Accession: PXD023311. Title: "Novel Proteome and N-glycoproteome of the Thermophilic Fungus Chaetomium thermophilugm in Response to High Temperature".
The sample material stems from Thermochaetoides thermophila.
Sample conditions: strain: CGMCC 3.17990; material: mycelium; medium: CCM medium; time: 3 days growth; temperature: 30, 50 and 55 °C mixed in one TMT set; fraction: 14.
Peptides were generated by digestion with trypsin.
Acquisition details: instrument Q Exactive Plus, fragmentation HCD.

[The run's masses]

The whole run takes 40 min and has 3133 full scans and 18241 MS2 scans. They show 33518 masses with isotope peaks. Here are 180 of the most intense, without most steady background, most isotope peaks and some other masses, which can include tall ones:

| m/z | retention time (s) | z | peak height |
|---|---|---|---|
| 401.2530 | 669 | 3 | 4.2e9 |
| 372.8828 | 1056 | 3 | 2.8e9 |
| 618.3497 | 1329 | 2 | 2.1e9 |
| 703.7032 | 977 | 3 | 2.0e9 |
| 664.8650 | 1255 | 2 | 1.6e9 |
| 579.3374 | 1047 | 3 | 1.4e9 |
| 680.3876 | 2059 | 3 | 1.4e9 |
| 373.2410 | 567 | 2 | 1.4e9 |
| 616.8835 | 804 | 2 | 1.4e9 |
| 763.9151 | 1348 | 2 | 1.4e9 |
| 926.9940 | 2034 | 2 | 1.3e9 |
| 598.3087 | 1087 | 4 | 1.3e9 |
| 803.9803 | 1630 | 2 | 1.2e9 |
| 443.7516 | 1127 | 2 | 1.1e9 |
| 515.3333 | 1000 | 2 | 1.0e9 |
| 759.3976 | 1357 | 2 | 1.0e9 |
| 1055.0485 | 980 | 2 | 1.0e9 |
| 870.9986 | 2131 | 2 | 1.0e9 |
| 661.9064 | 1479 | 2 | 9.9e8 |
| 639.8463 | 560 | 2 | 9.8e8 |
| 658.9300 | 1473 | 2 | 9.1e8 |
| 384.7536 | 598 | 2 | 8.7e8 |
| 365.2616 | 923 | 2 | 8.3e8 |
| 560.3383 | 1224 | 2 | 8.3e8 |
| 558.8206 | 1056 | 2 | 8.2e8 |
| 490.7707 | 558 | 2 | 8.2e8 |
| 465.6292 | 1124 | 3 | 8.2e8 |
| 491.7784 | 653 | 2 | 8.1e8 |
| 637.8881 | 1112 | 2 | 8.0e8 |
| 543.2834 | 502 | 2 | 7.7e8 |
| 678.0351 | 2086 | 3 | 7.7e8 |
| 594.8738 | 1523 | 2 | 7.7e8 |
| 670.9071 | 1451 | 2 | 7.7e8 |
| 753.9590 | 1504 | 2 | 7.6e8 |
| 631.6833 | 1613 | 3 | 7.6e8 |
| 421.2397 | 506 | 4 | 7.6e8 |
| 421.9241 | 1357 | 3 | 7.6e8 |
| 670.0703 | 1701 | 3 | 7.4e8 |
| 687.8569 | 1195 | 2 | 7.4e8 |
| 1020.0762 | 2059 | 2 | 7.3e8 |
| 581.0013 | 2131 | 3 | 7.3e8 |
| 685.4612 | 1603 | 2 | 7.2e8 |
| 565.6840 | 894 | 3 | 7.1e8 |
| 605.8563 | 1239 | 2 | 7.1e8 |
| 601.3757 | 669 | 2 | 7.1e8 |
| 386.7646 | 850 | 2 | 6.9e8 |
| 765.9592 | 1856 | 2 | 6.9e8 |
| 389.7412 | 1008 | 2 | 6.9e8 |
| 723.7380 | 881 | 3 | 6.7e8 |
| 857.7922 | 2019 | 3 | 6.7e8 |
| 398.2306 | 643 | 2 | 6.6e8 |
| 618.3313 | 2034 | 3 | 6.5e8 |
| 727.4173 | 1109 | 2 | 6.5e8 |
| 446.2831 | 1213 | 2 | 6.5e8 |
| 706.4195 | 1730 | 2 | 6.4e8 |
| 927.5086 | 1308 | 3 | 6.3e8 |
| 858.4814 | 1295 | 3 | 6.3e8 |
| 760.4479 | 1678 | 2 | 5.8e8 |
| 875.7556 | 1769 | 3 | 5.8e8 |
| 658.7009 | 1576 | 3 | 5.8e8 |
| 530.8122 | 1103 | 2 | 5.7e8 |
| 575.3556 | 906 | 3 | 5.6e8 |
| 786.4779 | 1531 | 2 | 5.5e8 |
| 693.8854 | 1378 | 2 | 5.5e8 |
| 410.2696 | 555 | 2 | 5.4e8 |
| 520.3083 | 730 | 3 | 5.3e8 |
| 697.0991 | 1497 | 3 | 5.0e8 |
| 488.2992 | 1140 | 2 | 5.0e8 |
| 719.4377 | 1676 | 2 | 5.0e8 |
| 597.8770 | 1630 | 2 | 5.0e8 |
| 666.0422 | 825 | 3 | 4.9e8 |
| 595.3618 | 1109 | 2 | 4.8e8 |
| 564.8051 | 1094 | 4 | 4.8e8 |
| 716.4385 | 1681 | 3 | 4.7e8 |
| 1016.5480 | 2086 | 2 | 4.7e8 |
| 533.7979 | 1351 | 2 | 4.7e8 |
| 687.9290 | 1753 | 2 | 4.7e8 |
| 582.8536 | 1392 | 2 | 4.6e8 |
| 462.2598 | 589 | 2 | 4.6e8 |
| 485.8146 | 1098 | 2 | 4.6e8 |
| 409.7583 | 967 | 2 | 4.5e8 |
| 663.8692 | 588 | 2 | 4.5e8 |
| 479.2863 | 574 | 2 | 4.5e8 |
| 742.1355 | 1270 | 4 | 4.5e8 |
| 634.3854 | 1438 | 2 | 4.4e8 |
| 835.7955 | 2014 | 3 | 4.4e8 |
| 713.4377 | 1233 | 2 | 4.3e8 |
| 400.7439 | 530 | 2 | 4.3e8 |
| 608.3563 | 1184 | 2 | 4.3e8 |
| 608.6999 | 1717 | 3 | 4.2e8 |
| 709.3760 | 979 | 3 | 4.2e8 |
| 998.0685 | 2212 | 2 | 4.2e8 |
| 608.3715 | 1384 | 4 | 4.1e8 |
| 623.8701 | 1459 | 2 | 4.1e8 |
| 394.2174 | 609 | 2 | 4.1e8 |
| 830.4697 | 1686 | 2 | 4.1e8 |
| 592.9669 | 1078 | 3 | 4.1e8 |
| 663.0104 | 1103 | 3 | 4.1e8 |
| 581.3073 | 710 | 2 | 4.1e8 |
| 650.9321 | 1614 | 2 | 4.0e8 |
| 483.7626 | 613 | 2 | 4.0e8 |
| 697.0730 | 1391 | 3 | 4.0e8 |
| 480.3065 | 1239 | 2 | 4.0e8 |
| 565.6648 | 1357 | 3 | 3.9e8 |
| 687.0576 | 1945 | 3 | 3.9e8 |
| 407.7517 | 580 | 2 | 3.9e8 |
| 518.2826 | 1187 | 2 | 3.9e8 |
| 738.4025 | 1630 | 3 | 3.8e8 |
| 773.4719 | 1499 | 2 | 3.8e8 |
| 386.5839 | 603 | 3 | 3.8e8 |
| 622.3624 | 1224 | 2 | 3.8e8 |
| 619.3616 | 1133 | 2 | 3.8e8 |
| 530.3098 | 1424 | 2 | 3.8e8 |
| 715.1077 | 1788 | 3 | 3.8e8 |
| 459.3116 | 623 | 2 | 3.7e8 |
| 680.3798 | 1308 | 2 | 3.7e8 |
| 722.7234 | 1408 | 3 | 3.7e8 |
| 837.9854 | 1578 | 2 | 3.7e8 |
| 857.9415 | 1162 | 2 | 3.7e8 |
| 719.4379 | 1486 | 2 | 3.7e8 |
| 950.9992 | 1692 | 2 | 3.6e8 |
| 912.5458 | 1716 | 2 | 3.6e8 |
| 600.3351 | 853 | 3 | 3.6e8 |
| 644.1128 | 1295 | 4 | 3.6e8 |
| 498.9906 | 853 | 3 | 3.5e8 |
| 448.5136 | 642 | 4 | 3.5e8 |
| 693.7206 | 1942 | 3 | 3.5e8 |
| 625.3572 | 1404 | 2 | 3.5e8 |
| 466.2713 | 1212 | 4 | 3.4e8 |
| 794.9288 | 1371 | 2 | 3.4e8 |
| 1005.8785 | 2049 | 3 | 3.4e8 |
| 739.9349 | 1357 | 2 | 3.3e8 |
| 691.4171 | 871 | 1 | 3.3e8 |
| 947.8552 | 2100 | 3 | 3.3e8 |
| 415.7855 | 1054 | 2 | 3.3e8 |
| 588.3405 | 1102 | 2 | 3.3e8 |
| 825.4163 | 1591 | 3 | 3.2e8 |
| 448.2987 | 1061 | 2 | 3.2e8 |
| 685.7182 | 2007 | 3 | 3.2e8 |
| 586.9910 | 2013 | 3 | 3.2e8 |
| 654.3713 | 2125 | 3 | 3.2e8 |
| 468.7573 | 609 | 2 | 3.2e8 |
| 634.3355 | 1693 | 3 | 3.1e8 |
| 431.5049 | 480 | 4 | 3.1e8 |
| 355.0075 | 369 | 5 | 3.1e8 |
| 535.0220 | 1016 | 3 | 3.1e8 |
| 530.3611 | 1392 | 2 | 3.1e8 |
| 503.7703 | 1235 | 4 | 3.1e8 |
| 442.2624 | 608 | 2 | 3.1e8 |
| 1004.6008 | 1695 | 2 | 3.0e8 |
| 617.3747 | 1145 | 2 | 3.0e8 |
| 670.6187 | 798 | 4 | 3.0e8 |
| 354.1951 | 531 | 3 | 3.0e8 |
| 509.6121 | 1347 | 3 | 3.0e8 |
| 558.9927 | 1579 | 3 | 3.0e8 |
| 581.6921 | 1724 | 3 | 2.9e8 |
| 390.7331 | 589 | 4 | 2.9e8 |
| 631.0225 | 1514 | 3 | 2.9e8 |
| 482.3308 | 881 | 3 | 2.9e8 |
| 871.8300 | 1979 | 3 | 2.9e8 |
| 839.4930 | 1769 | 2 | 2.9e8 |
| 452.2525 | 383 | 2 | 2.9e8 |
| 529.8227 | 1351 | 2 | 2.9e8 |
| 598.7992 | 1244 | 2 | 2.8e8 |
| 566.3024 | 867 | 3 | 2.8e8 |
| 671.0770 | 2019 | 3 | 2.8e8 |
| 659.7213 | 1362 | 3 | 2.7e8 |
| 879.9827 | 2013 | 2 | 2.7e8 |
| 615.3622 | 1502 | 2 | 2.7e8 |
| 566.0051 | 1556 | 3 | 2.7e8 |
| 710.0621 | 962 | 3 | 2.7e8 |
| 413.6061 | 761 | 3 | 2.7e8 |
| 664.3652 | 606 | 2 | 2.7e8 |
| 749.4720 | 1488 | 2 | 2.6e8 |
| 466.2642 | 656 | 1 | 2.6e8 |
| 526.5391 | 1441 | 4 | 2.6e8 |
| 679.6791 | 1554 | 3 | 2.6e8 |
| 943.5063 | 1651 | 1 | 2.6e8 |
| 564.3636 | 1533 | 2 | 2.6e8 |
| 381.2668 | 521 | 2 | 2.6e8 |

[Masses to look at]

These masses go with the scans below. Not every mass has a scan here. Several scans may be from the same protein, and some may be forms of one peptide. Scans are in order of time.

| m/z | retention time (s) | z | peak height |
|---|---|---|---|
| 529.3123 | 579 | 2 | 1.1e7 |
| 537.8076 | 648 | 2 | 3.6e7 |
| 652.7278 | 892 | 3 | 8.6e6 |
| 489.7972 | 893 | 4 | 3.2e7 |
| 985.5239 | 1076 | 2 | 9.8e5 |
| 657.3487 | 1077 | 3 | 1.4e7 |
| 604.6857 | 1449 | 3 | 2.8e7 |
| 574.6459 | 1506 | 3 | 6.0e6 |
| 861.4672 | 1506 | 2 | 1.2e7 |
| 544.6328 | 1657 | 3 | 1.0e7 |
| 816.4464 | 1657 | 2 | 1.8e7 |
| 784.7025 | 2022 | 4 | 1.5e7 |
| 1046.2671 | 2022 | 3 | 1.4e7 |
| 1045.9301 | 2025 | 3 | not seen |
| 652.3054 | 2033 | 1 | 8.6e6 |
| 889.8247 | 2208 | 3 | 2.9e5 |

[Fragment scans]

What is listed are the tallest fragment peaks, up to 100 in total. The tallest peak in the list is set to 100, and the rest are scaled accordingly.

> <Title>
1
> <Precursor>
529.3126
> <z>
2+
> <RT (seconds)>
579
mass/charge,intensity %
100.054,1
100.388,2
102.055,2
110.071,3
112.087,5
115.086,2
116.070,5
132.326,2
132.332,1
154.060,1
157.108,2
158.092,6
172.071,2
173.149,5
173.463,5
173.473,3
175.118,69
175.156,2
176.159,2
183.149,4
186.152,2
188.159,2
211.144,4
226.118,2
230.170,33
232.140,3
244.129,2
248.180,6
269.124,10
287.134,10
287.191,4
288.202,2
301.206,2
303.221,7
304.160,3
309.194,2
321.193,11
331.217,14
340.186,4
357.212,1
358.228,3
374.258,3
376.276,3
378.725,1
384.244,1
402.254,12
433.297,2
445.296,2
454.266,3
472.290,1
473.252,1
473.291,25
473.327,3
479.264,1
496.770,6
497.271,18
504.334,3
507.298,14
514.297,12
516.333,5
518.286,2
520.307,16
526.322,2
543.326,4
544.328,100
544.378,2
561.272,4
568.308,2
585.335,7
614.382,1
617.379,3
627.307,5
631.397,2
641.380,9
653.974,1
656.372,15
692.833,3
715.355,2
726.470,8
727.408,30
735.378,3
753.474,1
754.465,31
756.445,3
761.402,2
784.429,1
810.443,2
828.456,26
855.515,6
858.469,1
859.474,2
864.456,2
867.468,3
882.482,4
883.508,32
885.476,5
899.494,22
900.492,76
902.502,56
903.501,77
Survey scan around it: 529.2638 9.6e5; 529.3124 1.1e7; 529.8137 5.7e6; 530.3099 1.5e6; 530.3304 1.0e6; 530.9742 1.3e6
Proposed peptide: [+229.1629]-TAAAPIER (0.99)
Protein: ADP/ATP translocase (CTHT_0015330, G0S1Y8, Chaetomium thermophilum)
Assigned peaks:
102.055,immonium E
112.087,immonium R-NH3
157.108,y1-H2O
158.092,y1-NH3
175.118,y1
183.149,PI-CO internal
211.144,PI internal
230.170,tag ion
287.134,y2-NH3
303.221,a1
304.160,y2
331.217,b1
340.186,PIE internal
374.258,a2
384.244,b2-H2O
402.254,b2
445.296,a3
473.291,b3
497.271,y4-NH3
514.297,y4
516.333,a4
520.307,precursor-H2O 2+
526.322,b4-H2O
544.328,b4
568.308,y5-NH3
585.335,y5
641.380,b5
656.372,y6
726.470,a6
727.408,y7
754.465,b6
855.515,a7
883.508,b7

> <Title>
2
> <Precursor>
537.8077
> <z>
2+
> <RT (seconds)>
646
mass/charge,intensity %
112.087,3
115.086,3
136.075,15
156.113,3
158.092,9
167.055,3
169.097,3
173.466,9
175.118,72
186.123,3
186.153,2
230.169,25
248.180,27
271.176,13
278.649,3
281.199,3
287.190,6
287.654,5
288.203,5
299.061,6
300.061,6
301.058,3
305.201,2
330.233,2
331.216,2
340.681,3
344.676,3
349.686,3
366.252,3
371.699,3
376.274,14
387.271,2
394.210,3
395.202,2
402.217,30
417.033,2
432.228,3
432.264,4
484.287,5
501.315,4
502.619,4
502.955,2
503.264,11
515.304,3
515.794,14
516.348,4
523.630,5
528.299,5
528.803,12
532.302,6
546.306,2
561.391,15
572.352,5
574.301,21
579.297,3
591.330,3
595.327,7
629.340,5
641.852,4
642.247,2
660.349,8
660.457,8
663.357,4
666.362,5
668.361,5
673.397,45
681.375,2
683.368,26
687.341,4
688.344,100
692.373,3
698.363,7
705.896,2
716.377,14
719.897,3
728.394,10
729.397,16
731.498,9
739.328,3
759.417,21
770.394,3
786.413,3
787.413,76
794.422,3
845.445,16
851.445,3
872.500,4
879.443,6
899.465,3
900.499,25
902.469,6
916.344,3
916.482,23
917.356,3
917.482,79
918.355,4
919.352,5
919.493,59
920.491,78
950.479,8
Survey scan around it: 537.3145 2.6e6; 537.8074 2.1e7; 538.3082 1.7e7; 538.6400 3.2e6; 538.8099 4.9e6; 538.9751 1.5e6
Proposed peptide: [+229.1629]-GN[+0.9840]TANVIR (0.99)
Protein: ADP/ATP translocase (CTHT_0015330, G0S1Y8, Chaetomium thermophilum)
Assigned peaks:
112.087,immonium R-NH3
158.092,y1-NH3
175.118,y1
230.169,tag ion
271.176,y2-NH3
287.190,b1
288.203,y2
387.271,y3
402.217,b2
484.287,y4-NH3
501.315,y4
503.264,b3
528.803,precursor-H2O 2+
546.306,a4
572.352,y5
574.301,b4
660.349,a5
673.397,y6
688.344,b5
759.417,a6
770.394,b6-NH3
787.413,b6
872.500,a7
900.499,b7

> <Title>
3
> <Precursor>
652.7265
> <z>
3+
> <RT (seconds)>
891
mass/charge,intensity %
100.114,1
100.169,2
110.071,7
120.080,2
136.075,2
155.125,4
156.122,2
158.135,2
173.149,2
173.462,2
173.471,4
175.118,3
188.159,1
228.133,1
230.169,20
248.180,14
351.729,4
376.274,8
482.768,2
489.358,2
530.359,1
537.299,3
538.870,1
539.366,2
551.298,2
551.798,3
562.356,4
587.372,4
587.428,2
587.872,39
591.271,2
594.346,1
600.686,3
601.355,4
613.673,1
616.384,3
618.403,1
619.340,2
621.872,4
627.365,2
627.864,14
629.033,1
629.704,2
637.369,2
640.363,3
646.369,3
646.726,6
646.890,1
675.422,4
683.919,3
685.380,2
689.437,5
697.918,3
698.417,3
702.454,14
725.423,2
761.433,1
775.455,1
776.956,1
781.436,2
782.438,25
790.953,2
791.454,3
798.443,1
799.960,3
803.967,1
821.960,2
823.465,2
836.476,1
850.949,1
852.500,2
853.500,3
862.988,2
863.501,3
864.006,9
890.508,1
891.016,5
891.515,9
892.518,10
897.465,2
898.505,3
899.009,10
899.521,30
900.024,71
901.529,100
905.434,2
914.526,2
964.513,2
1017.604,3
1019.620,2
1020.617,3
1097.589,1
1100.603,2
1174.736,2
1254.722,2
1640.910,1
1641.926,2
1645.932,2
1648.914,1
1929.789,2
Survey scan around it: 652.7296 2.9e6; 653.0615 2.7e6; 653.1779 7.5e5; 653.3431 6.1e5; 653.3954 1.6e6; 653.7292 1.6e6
Proposed peptide: [+229.1629]-K[+229.1629]DK[+229.1629]DGYWK[+229.1629] (0.99)
Protein: ADP/ATP translocase (CTHT_0015330, G0S1Y8, Chaetomium thermophilum)
Assigned peaks:
136.075,immonium Y
230.169,tag ion
351.729,b2 2+
376.274,y1
530.359,b3 2+
562.356,y2
587.428,b1
587.872,b4 2+
616.384,b5 2+
627.864,y6 2+
646.726,precursor-H2O 3+
685.380,y7 2+
697.918,b6 2+
698.417,b6 2+ iso1
702.454,b2
725.423,y3
782.438,y4
790.953,b7 2+
791.454,b7 2+ iso1
897.465,y5
1174.736,b4
1254.722,y6

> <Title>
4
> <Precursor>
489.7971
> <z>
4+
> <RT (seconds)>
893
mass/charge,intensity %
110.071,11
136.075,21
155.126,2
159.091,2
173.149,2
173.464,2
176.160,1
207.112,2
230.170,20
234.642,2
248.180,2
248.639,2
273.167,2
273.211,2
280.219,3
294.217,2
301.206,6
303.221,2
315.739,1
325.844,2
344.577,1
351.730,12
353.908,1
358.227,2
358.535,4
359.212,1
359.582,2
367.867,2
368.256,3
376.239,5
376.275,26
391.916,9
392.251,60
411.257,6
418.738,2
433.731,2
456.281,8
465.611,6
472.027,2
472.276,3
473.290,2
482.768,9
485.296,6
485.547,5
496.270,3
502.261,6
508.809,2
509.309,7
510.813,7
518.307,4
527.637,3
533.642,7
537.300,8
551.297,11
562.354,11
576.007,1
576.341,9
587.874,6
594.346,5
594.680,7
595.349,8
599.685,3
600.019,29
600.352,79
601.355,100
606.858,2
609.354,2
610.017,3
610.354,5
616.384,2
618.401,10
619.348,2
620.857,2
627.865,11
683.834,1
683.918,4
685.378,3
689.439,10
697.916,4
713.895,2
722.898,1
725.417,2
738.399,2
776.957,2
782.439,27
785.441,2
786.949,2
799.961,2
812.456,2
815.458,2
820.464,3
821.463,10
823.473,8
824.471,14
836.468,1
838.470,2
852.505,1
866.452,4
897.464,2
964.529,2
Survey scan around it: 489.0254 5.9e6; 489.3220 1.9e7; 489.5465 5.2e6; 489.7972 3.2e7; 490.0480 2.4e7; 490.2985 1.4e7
The same neutral mass as scan 3, at another charge and at about the same time. Shared peaks include that scan's b6 2+, y1, y2, y3, y4, y5, y6 2+ and y7 2+.
Proposed peptide: [+229.1629]-K[+229.1629]DK[+229.1629]DGYWK[+229.1629] (0.99)
Protein: ADP/ATP translocase (CTHT_0015330, G0S1Y8, Chaetomium thermophilum)
Assigned peaks:
136.075,immonium Y
159.091,immonium W
230.170,tag ion
273.167,y2-NH3 2+
294.217,b1 2+
351.730,b2 2+
353.908,b3 3+
376.275,y1
392.251,b4 3+
411.257,b5 3+
465.611,b6 3+
485.296,precursor-H2O 4+
485.547,precursor-H2O 4+ iso1
527.637,b7 3+
562.354,y2
587.874,b4 2+
616.384,b5 2+
619.348,y6-NH3 2+
627.865,y6 2+
685.378,y7 2+
697.916,b6 2+
725.417,y3
782.439,y4
897.464,y5

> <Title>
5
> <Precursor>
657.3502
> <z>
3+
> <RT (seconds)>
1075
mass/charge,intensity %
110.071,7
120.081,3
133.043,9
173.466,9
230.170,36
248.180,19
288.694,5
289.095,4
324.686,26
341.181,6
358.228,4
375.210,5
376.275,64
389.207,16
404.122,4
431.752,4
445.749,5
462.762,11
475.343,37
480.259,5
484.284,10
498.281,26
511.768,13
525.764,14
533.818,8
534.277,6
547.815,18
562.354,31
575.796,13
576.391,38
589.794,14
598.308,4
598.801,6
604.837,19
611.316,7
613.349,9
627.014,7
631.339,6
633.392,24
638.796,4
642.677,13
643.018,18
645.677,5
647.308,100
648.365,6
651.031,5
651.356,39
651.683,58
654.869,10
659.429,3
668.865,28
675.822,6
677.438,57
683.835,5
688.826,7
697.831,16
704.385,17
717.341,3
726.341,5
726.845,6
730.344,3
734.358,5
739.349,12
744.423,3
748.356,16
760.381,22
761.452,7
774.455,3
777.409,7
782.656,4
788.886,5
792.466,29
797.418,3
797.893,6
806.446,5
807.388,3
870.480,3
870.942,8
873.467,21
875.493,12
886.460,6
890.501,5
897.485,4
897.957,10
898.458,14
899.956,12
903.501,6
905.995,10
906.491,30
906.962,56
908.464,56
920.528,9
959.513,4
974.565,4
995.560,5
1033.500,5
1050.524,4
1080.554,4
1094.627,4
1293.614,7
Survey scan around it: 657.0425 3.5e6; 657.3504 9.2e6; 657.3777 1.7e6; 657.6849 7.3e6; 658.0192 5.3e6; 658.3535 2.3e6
Proposed peptide: [+229.1629]-FRDELC[+57.0215]QDTTVK[+229.1629] (0.99)
Protein: Putative calcineurin-binding protein (CTHT_0016020, G0S253, Chaetomium thermophilum)
Assigned peaks:
120.081,immonium F
133.043,immonium C(cam)
230.170,tag ion
289.095,C[+57.0215]Q internal
324.686,b3 2+
376.275,y1
389.207,b4 2+
404.122,C[+57.0215]QD internal
445.749,b5 2+
475.343,y2
525.764,b6 2+
576.391,y3
589.794,b7 2+
631.339,b3-NH3
638.796,b8-NH3 2+
647.308,b8 2+
648.365,b3
659.429,y4-H2O
677.438,y4
688.826,b9-H2O 2+
697.831,b9 2+
739.349,b10-H2O 2+
748.356,b10 2+
760.381,b4-NH3
774.455,y5-H2O
777.409,b4
788.886,b11-H2O 2+
792.466,y5
797.893,b11 2+
873.467,b5-NH3
903.501,y6-NH3
920.528,y6
1033.500,b6-NH3
1050.524,b6
1080.554,y7
1293.614,b8

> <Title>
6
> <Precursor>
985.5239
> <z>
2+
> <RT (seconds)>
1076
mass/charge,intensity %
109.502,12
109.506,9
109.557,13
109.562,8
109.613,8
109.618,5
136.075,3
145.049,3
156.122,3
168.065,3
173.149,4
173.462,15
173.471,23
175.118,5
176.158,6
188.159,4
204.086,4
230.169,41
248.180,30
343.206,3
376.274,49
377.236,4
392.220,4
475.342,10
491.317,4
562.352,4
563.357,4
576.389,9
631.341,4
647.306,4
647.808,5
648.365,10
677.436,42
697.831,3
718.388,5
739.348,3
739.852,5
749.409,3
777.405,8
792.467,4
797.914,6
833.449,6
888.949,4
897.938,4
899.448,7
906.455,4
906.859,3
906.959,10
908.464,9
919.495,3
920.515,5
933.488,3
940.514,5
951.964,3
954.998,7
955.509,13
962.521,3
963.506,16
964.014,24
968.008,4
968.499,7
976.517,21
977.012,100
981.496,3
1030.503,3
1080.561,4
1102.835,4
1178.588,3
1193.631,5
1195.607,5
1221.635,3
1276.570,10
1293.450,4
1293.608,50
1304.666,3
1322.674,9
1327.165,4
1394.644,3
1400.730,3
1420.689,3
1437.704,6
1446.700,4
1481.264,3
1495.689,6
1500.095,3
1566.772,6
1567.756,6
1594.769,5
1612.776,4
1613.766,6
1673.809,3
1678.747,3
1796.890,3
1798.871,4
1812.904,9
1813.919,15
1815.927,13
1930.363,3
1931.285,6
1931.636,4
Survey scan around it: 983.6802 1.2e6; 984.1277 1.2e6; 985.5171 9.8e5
Same neutral mass as scan 5, in a different charge state and at about the same time. Shared peaks include scan 5's b9 2+, y1, y2, y3, y4, y5, y6 and y7.
Proposed peptide: [+229.1629]-FRDELC[+57.0215]QDTTVK[+229.1629] (0.99)
Protein: Putative calcineurin-binding protein (CTHT_0016020, G0S253, Chaetomium thermophilum)
Assigned peaks:
230.169,tag ion
376.274,y1
377.236,b1
475.342,y2
576.389,y3
631.341,b3-NH3
647.306,b8 2+
647.808,b8 2+ iso1
648.365,b3
677.436,y4
697.831,b9 2+
739.348,b10-H2O 2+
739.852,b10-H2O 2+ iso1
749.409,a4
777.405,b4
792.467,y5
920.515,y6
976.517,precursor-H2O 2+
977.012,precursor-NH3 2+
1080.561,y7
1178.588,b7
1193.631,y8
1276.570,b8-NH3
1293.608,b8
1304.666,y9-H2O
1322.674,y9
1394.644,b9
1420.689,y10-NH3
1437.704,y10
1495.689,b10
1566.772,a11
1594.769,b11

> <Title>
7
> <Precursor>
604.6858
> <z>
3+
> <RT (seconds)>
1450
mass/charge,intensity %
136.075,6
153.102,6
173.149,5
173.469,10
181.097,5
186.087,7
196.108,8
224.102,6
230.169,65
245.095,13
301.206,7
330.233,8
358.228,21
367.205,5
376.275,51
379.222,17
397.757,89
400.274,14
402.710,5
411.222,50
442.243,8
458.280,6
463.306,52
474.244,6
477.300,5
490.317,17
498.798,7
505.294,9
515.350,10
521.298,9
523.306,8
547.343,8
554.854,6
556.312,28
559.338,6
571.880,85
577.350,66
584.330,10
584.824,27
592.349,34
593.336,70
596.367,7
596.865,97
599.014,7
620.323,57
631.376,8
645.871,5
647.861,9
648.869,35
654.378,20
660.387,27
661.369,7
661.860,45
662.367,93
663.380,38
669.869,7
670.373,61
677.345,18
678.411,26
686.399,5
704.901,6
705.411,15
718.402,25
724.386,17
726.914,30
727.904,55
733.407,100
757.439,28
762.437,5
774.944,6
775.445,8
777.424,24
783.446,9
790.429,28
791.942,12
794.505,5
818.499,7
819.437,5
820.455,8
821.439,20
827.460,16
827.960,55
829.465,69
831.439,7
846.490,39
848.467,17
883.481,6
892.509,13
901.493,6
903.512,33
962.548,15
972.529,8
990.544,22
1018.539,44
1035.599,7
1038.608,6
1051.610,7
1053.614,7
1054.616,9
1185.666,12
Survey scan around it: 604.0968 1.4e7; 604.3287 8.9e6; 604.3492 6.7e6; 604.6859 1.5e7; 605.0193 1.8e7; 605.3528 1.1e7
Proposed peptide: [+229.1629]-QFN[+0.9840]GLIDVYRK[+229.1629] (0.99)
Protein: ADP/ATP translocase (CTHT_0015330, G0S1Y8, Chaetomium thermophilum)
Assigned peaks:
136.075,immonium Y
230.169,tag ion
330.233,a1
358.228,b1
376.275,y1
397.757,y4 2+
477.300,a2
505.294,b2
515.350,y2-NH3
596.865,y8 2+
599.014,precursor-NH3 3+
620.323,b3
645.871,y9-NH3 2+
654.378,y9 2+
677.345,b4
678.411,y3-NH3
762.437,a5
790.429,b5
794.505,y4
892.509,y5-NH3
903.512,b6
990.544,a7
1018.539,b7

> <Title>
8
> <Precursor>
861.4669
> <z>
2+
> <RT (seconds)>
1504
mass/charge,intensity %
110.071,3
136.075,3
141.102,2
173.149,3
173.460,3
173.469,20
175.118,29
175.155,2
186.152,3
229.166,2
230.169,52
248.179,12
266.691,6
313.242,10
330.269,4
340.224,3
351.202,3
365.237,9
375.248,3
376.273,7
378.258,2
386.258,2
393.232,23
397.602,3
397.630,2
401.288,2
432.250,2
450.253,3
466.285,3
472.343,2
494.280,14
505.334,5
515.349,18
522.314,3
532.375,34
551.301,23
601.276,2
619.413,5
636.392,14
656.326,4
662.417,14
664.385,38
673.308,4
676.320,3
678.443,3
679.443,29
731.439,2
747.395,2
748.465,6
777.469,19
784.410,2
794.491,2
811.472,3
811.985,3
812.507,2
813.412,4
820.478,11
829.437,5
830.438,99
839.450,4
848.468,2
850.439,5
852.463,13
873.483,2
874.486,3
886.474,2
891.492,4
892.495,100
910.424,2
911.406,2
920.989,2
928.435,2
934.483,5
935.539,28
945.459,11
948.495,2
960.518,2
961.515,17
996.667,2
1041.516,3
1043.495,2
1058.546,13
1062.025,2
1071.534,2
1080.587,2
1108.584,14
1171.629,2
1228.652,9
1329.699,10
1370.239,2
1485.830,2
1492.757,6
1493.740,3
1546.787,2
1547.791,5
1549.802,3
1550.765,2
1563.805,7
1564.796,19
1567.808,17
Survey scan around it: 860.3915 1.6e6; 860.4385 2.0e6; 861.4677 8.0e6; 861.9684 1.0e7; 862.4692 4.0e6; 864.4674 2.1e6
Proposed peptide: [+229.1629]-YTGIIDC[+47.9847]FK[+229.1629]R (0.90)
Protein: ADP/ATP translocase (CTHT_0015330, G0S1Y8, Chaetomium thermophilum)
Assigned peaks:
136.075,immonium Y
175.118,y1
230.169,tag ion
365.237,a1
393.232,b1
466.285,a2
494.280,b2
505.334,FK[+229.1629] internal
515.349,y2-NH3
532.375,y2
551.301,b3
636.392,a4
656.326,C[+47.9847]FK[+229.1629] internal
662.417,y3-NH3
664.385,b4
679.443,y3
777.469,b5
813.412,y4-NH3
830.438,y4
852.463,precursor-H2O 2+
874.486,b6-H2O
892.495,b6
928.435,y5-NH3
945.459,y5
1041.516,y6-NH3
1043.495,b7
1058.546,y6
1171.629,y7
1228.652,y8
1329.699,y9

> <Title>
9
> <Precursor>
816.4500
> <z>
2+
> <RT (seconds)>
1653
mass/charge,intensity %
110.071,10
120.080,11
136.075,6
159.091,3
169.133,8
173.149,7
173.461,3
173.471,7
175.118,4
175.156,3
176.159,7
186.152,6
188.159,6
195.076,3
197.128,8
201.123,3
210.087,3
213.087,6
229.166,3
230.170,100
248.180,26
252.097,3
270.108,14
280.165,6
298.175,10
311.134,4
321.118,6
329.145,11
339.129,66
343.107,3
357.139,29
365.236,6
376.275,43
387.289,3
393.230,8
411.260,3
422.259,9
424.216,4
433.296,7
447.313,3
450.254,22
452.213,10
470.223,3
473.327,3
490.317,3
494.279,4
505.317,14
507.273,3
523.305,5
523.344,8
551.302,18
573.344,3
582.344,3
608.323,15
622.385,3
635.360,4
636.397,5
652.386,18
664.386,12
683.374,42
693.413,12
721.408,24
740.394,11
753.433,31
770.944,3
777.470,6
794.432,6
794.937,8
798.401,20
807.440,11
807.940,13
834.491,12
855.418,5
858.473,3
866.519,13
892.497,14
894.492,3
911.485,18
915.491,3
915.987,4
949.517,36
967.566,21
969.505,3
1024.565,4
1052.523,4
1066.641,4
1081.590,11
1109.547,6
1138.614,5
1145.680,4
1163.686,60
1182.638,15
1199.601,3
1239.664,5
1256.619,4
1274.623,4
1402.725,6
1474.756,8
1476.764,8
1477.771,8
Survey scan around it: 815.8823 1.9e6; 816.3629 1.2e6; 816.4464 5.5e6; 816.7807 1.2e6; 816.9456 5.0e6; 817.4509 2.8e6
Proposed peptide: no peptide assigned

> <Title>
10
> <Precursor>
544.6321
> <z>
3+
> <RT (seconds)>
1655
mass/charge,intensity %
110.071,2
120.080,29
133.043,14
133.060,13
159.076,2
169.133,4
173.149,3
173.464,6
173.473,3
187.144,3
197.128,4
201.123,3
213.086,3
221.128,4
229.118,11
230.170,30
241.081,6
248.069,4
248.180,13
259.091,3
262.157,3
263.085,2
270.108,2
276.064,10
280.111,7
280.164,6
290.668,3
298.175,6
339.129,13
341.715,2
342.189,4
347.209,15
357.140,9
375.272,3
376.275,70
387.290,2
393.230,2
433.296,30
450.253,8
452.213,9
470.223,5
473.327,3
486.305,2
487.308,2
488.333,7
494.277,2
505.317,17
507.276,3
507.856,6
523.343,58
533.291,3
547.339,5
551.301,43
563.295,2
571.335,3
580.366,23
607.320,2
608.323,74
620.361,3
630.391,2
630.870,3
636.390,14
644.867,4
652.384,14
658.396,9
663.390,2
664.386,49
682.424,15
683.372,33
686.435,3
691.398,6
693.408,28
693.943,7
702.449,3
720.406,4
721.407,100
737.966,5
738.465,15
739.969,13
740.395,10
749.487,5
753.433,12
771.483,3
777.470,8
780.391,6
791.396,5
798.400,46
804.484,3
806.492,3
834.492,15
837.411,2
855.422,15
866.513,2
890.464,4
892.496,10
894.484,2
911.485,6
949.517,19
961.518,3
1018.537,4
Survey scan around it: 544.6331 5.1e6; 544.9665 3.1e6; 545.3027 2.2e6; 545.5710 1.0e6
Proposed peptide: no reliable match

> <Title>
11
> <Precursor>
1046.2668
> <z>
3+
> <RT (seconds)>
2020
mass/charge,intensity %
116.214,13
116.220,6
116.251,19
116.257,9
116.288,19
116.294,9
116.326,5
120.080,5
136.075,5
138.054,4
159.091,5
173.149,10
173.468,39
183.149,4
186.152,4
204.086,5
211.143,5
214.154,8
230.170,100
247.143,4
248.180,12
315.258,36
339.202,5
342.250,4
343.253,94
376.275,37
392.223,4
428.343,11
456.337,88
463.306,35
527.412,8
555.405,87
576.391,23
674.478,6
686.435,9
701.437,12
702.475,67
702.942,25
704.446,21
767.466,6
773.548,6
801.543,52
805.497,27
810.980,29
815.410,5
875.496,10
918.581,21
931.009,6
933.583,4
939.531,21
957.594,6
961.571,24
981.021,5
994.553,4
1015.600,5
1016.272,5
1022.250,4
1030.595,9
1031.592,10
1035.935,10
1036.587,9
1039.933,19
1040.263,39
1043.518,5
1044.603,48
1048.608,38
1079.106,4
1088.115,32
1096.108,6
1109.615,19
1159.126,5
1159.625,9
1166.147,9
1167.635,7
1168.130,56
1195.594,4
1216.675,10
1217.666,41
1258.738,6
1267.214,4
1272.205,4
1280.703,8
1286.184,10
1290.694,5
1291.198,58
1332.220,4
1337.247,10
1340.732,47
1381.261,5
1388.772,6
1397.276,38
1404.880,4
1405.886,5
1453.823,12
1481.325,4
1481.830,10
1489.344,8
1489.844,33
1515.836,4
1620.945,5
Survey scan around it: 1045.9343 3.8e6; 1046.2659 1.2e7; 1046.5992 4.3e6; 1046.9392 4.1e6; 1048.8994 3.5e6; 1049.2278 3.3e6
Proposed peptide: [+229.1629]-IIVFVC[+57.0215]SPIQESEK[+229.1629]ELTQLSK[+229.1629] as its M+1 isotope (0.99)
Protein: 26S proteasome regulatory subunit-like protein (CTHT_0003230, G0RZK0, Chaetomium thermophilum)
Assigned peaks:
120.080,immonium F
183.149,PI-CO internal
211.143,PI internal
230.170,tag ion
247.143,VF internal
315.258,a1
339.202,PIQ internal
343.253,b1
376.275,y1
428.343,a2
456.337,b2
463.306,y2
527.412,a3
555.405,b3
576.391,y3
674.478,a4
686.435,y4-H2O
701.437,K[+229.1629]ELT internal
702.475,b4
702.942,y8 2+
704.446,y4
767.466,y9 2+
773.548,a5
801.543,b5
805.497,y5
810.980,y10 2+
875.496,y11 2+
918.581,y6
931.009,y12-NH3 2+
939.531,y12 2+
961.571,b6
1030.595,b7-H2O
1031.592,b7-H2O iso1
1039.933,precursor-H2O 3+
1040.263,precursor-NH3 3+
1044.603,y14 2+
1048.608,b7
1079.106,y15-H2O 2+
1088.115,y15 2+
1109.615,b15 2+
1159.126,y16-H2O 2+
1159.625,y16-NH3 2+
1166.147,b16 2+
1168.130,y16 2+
1216.675,b17 2+
1217.666,y17 2+
1258.738,b9
1280.703,b18 2+
1291.198,y18 2+
1332.220,y19-NH3 2+
1337.247,b19 2+
1340.732,y19 2+
1388.772,y20-NH3 2+
1397.276,y20 2+
1404.880,y8
1405.886,y8 iso1
1515.836,b11
1620.945,y10

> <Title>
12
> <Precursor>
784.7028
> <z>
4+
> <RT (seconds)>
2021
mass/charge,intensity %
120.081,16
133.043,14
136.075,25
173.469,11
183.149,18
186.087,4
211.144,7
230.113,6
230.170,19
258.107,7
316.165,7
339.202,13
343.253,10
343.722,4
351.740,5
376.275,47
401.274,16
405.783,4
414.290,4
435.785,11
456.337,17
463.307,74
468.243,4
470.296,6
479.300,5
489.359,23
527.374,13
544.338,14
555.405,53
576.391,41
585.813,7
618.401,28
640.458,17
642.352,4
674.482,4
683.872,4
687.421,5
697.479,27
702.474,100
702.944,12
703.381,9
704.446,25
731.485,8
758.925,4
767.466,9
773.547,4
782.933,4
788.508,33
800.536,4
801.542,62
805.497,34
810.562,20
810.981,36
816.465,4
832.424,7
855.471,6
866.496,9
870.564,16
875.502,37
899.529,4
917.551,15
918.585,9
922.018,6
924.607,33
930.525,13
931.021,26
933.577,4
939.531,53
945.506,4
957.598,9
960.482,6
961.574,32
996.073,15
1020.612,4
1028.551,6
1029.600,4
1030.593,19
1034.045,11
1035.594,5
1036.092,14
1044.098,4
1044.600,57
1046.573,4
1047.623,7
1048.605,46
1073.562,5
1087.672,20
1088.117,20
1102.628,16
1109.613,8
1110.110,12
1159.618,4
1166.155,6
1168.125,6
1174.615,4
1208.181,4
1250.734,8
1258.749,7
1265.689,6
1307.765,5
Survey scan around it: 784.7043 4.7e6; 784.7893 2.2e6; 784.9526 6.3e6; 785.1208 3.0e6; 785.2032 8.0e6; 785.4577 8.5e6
Proposed peptide: [+229.1629]-IIVFVC[+57.0215]SPIQESEK[+229.1629]ELTQLSK[+229.1629] (0.99)
Protein: 26S proteasome regulatory subunit-like protein (CTHT_0003230, G0RZK0, Chaetomium thermophilum)
Assigned peaks:
120.081,immonium F
133.043,immonium C(cam)
183.149,PI-CO internal
211.144,PI internal
230.113,TQ internal
230.170,tag ion
258.107,QE internal
339.202,PIQ internal
343.253,b1
343.722,y4-H2O 2+
376.275,y1
456.337,b2
463.307,y2
468.243,PIQE internal
555.405,b3
576.391,y3
674.482,a4
687.421,y4-NH3
702.474,b4
702.944,y8 2+
703.381,ESEK[+229.1629] internal
704.446,y4
767.466,y9 2+
773.547,a5
801.542,b5
805.497,y5
810.981,y10 2+
866.496,y11-H2O 2+
875.502,y11 2+
918.585,y6
930.525,y12-H2O 2+
931.021,y12-NH3 2+
933.577,a6
939.531,y12 2+
961.574,b6
996.073,y13 2+
1020.612,a7
1030.593,b7-H2O
1035.594,y14-H2O 2+
1036.092,b14-H2O 2+
1044.600,y14 2+
1047.623,y7
1048.605,b7
1088.117,y15 2+
1109.613,b15 2+
1110.110,b15 2+ iso1
1159.618,y16-NH3 2+
1166.155,b16 2+
1168.125,y16 2+
1258.749,b9

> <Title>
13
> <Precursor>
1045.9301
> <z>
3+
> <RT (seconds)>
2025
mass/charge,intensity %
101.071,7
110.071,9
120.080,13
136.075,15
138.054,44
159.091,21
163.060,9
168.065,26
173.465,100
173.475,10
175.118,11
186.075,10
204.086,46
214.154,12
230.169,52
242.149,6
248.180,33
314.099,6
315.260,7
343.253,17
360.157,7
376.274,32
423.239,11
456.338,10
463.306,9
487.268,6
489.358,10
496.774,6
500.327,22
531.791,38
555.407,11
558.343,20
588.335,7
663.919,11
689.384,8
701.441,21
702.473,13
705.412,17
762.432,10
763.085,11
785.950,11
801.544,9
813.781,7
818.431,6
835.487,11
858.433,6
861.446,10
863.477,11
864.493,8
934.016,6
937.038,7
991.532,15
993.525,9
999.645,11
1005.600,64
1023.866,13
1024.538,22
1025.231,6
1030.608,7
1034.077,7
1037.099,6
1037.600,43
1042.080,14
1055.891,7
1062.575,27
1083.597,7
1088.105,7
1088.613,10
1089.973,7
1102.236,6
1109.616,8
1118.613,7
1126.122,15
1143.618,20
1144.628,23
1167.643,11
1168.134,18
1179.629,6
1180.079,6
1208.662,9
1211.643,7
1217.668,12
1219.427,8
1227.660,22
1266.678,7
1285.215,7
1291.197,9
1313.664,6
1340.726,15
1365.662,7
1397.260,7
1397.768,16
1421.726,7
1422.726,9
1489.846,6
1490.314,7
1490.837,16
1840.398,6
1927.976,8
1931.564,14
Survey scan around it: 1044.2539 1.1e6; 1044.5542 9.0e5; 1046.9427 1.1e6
Same neutral mass as scan 12, at another charge and at about the same time. The peaks in common include scan 12's b3, b4, b5, b15 2+, y1, y2, y15 2+ and y16 2+.
Proposed peptide: [+229.1629]-IIVFVC[+57.0215]SPIQESEK[+229.1629]ELTQLSK[+229.1629] (0.90)
Protein: 26S proteasome regulatory subunit-like protein (CTHT_0003230, G0RZK0, Chaetomium thermophilum)
Assigned peaks:
101.071,immonium Q
120.080,immonium F
230.169,tag ion
315.260,a1
343.253,b1
376.274,y1
456.338,b2
463.306,y2
555.407,b3
702.473,b4
801.544,b5
1030.608,b7-H2O
1088.105,y15 2+
1088.613,y15 2+ iso1
1109.616,b15 2+
1168.134,y16 2+
1208.662,y17-H2O 2+
1217.668,y17 2+
1291.197,y18 2+
1340.726,y19 2+
1397.260,y20 2+
1397.768,y20 2+ iso1

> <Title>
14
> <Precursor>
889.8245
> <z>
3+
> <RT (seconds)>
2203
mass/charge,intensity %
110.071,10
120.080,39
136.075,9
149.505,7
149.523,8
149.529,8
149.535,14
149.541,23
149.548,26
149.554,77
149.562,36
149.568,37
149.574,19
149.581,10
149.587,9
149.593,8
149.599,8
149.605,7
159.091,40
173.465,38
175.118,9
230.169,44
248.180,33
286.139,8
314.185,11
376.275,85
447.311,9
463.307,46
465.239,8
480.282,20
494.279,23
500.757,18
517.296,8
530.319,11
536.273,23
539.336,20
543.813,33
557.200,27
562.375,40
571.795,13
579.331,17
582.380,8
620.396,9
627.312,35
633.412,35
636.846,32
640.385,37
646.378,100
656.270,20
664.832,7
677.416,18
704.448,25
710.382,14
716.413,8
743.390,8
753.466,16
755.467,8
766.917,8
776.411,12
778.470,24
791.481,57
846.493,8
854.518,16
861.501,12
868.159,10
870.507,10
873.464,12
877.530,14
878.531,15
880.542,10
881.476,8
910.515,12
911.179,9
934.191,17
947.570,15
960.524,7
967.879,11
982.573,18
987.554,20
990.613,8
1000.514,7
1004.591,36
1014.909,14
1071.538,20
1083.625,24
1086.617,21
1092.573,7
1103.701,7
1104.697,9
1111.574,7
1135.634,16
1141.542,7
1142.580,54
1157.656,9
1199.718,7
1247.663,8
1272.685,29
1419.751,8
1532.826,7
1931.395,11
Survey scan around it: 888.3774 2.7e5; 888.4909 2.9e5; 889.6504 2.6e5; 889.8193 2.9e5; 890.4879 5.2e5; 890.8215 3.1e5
Proposed peptide: [+229.1629]-VLGM[+15.9949]PPFVADFLMGGVSAAVSK[+229.1629] (0.99)
Protein: ADP/ATP translocase (CTHT_0015330, G0S1Y8, Chaetomium thermophilum)
Assigned peaks:
120.080,immonium F
230.169,tag ion
286.139,VAD internal
376.275,y1
463.307,y2
562.375,y3
582.380,b4-CH4SO
627.312,PPFVAD internal
633.412,y4
646.378,b4
704.448,y5
791.481,y6
947.570,y8
987.554,b7
1004.591,y9
1086.617,b8
1135.634,y10
1157.656,b9
1272.685,b10
1419.751,b11
1532.826,b12

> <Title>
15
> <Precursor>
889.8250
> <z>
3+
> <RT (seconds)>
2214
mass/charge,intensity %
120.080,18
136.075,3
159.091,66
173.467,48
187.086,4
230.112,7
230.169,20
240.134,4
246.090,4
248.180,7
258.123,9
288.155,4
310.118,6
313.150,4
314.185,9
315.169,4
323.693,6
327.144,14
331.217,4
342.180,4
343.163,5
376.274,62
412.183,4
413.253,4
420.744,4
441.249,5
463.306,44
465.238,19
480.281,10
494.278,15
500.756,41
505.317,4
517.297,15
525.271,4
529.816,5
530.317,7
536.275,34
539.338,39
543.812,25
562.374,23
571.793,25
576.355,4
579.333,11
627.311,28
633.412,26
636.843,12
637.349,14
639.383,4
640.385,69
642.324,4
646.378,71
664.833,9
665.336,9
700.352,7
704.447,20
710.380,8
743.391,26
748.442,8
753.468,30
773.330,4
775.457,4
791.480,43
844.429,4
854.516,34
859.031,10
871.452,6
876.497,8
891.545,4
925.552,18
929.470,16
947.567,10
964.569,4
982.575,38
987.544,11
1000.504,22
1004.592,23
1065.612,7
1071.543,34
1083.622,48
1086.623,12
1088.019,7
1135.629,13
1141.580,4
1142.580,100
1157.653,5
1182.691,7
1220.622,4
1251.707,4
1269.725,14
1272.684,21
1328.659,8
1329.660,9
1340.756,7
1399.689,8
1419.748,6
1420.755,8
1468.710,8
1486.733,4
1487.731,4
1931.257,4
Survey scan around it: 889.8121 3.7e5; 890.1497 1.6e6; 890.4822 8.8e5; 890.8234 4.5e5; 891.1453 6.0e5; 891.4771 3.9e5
The same precursor as scan 14 and at about the same time. The peaks in common include scan 14's y2, y3, y4, y5, y6, y8, y9 and y10.
Proposed peptide: [+229.1629]-VLGM[+15.9949]PPFVADFLMGGVSAAVSK[+229.1629] (0.99)
Protein: ADP/ATP translocase (CTHT_0015330, G0S1Y8, Chaetomium thermophilum)
Assigned peaks:
120.080,immonium F
230.112,SAA internal
230.169,tag ion
246.090,MGG internal
342.180,PPF internal
376.274,y1
441.249,PPFV internal
463.306,y2
562.374,y3
627.311,PPFVAD internal
633.412,y4
646.378,b4
704.447,y5
791.480,y6
947.567,y8
987.544,b7
1004.592,y9
1086.623,b8
1135.629,y10
1157.653,b9
1272.684,b10
1419.748,b11
1420.755,b11 iso1

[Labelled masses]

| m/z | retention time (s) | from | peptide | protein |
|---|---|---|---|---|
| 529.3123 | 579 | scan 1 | [+229.1629]-TAAAPIER | ADP/ATP translocase (G0S1Y8) |
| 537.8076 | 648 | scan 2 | [+229.1629]-GN[+0.9840]TANVIR | ADP/ATP translocase (G0S1Y8) |
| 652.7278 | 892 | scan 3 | [+229.1629]-K[+229.1629]DK[+229.1629]DGYWK[+229.1629] | ADP/ATP translocase (G0S1Y8) |
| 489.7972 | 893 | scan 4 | [+229.1629]-K[+229.1629]DK[+229.1629]DGYWK[+229.1629] | ADP/ATP translocase (G0S1Y8) |
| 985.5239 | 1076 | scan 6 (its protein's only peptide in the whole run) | [+229.1629]-FRDELC[+57.0215]QDTTVK[+229.1629] | Putative calcineurin-binding protein (G0S253) (rests on one peptide) |
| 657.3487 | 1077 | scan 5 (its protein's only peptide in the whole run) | [+229.1629]-FRDELC[+57.0215]QDTTVK[+229.1629] | Putative calcineurin-binding protein (G0S253) (rests on one peptide) |
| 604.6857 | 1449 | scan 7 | [+229.1629]-QFN[+0.9840]GLIDVYRK[+229.1629] | ADP/ATP translocase (G0S1Y8) |
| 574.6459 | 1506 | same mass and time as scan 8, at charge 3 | [+229.1629]-YTGIIDC[+47.9847]FK[+229.1629]R | ADP/ATP translocase (G0S1Y8) |
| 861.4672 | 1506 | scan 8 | [+229.1629]-YTGIIDC[+47.9847]FK[+229.1629]R | ADP/ATP translocase (G0S1Y8) |
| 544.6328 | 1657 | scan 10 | unlabelled | - |
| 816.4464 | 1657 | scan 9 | unlabelled | - |
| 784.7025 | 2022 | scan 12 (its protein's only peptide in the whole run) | [+229.1629]-IIVFVC[+57.0215]SPIQESEK[+229.1629]ELTQLSK[+229.1629] | 26S proteasome regulatory subunit-like protein (G0RZK0) (rests on one peptide) |
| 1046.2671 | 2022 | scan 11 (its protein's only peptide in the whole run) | [+229.1629]-IIVFVC[+57.0215]SPIQESEK[+229.1629]ELTQLSK[+229.1629] as its M+1 isotope | 26S proteasome regulatory subunit-like protein (G0RZK0) (rests on one peptide) |
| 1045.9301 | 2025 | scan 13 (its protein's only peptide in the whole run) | [+229.1629]-IIVFVC[+57.0215]SPIQESEK[+229.1629]ELTQLSK[+229.1629] | 26S proteasome regulatory subunit-like protein (G0RZK0) (rests on one peptide) |
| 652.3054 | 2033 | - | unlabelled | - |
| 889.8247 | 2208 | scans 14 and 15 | [+229.1629]-VLGM[+15.9949]PPFVADFLMGGVSAAVSK[+229.1629] | ADP/ATP translocase (G0S1Y8) |

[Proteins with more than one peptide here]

- Scans 1, 2, 3, 4, 7, 8, 14 and 15: 6 peptides of ADP/ATP translocase (CTHT_0015330, G0S1Y8, Chaetomium thermophilum). These scans cover residues 9-38, 59-68, 81-88, 111-118 and 162-172 of its 315 residues.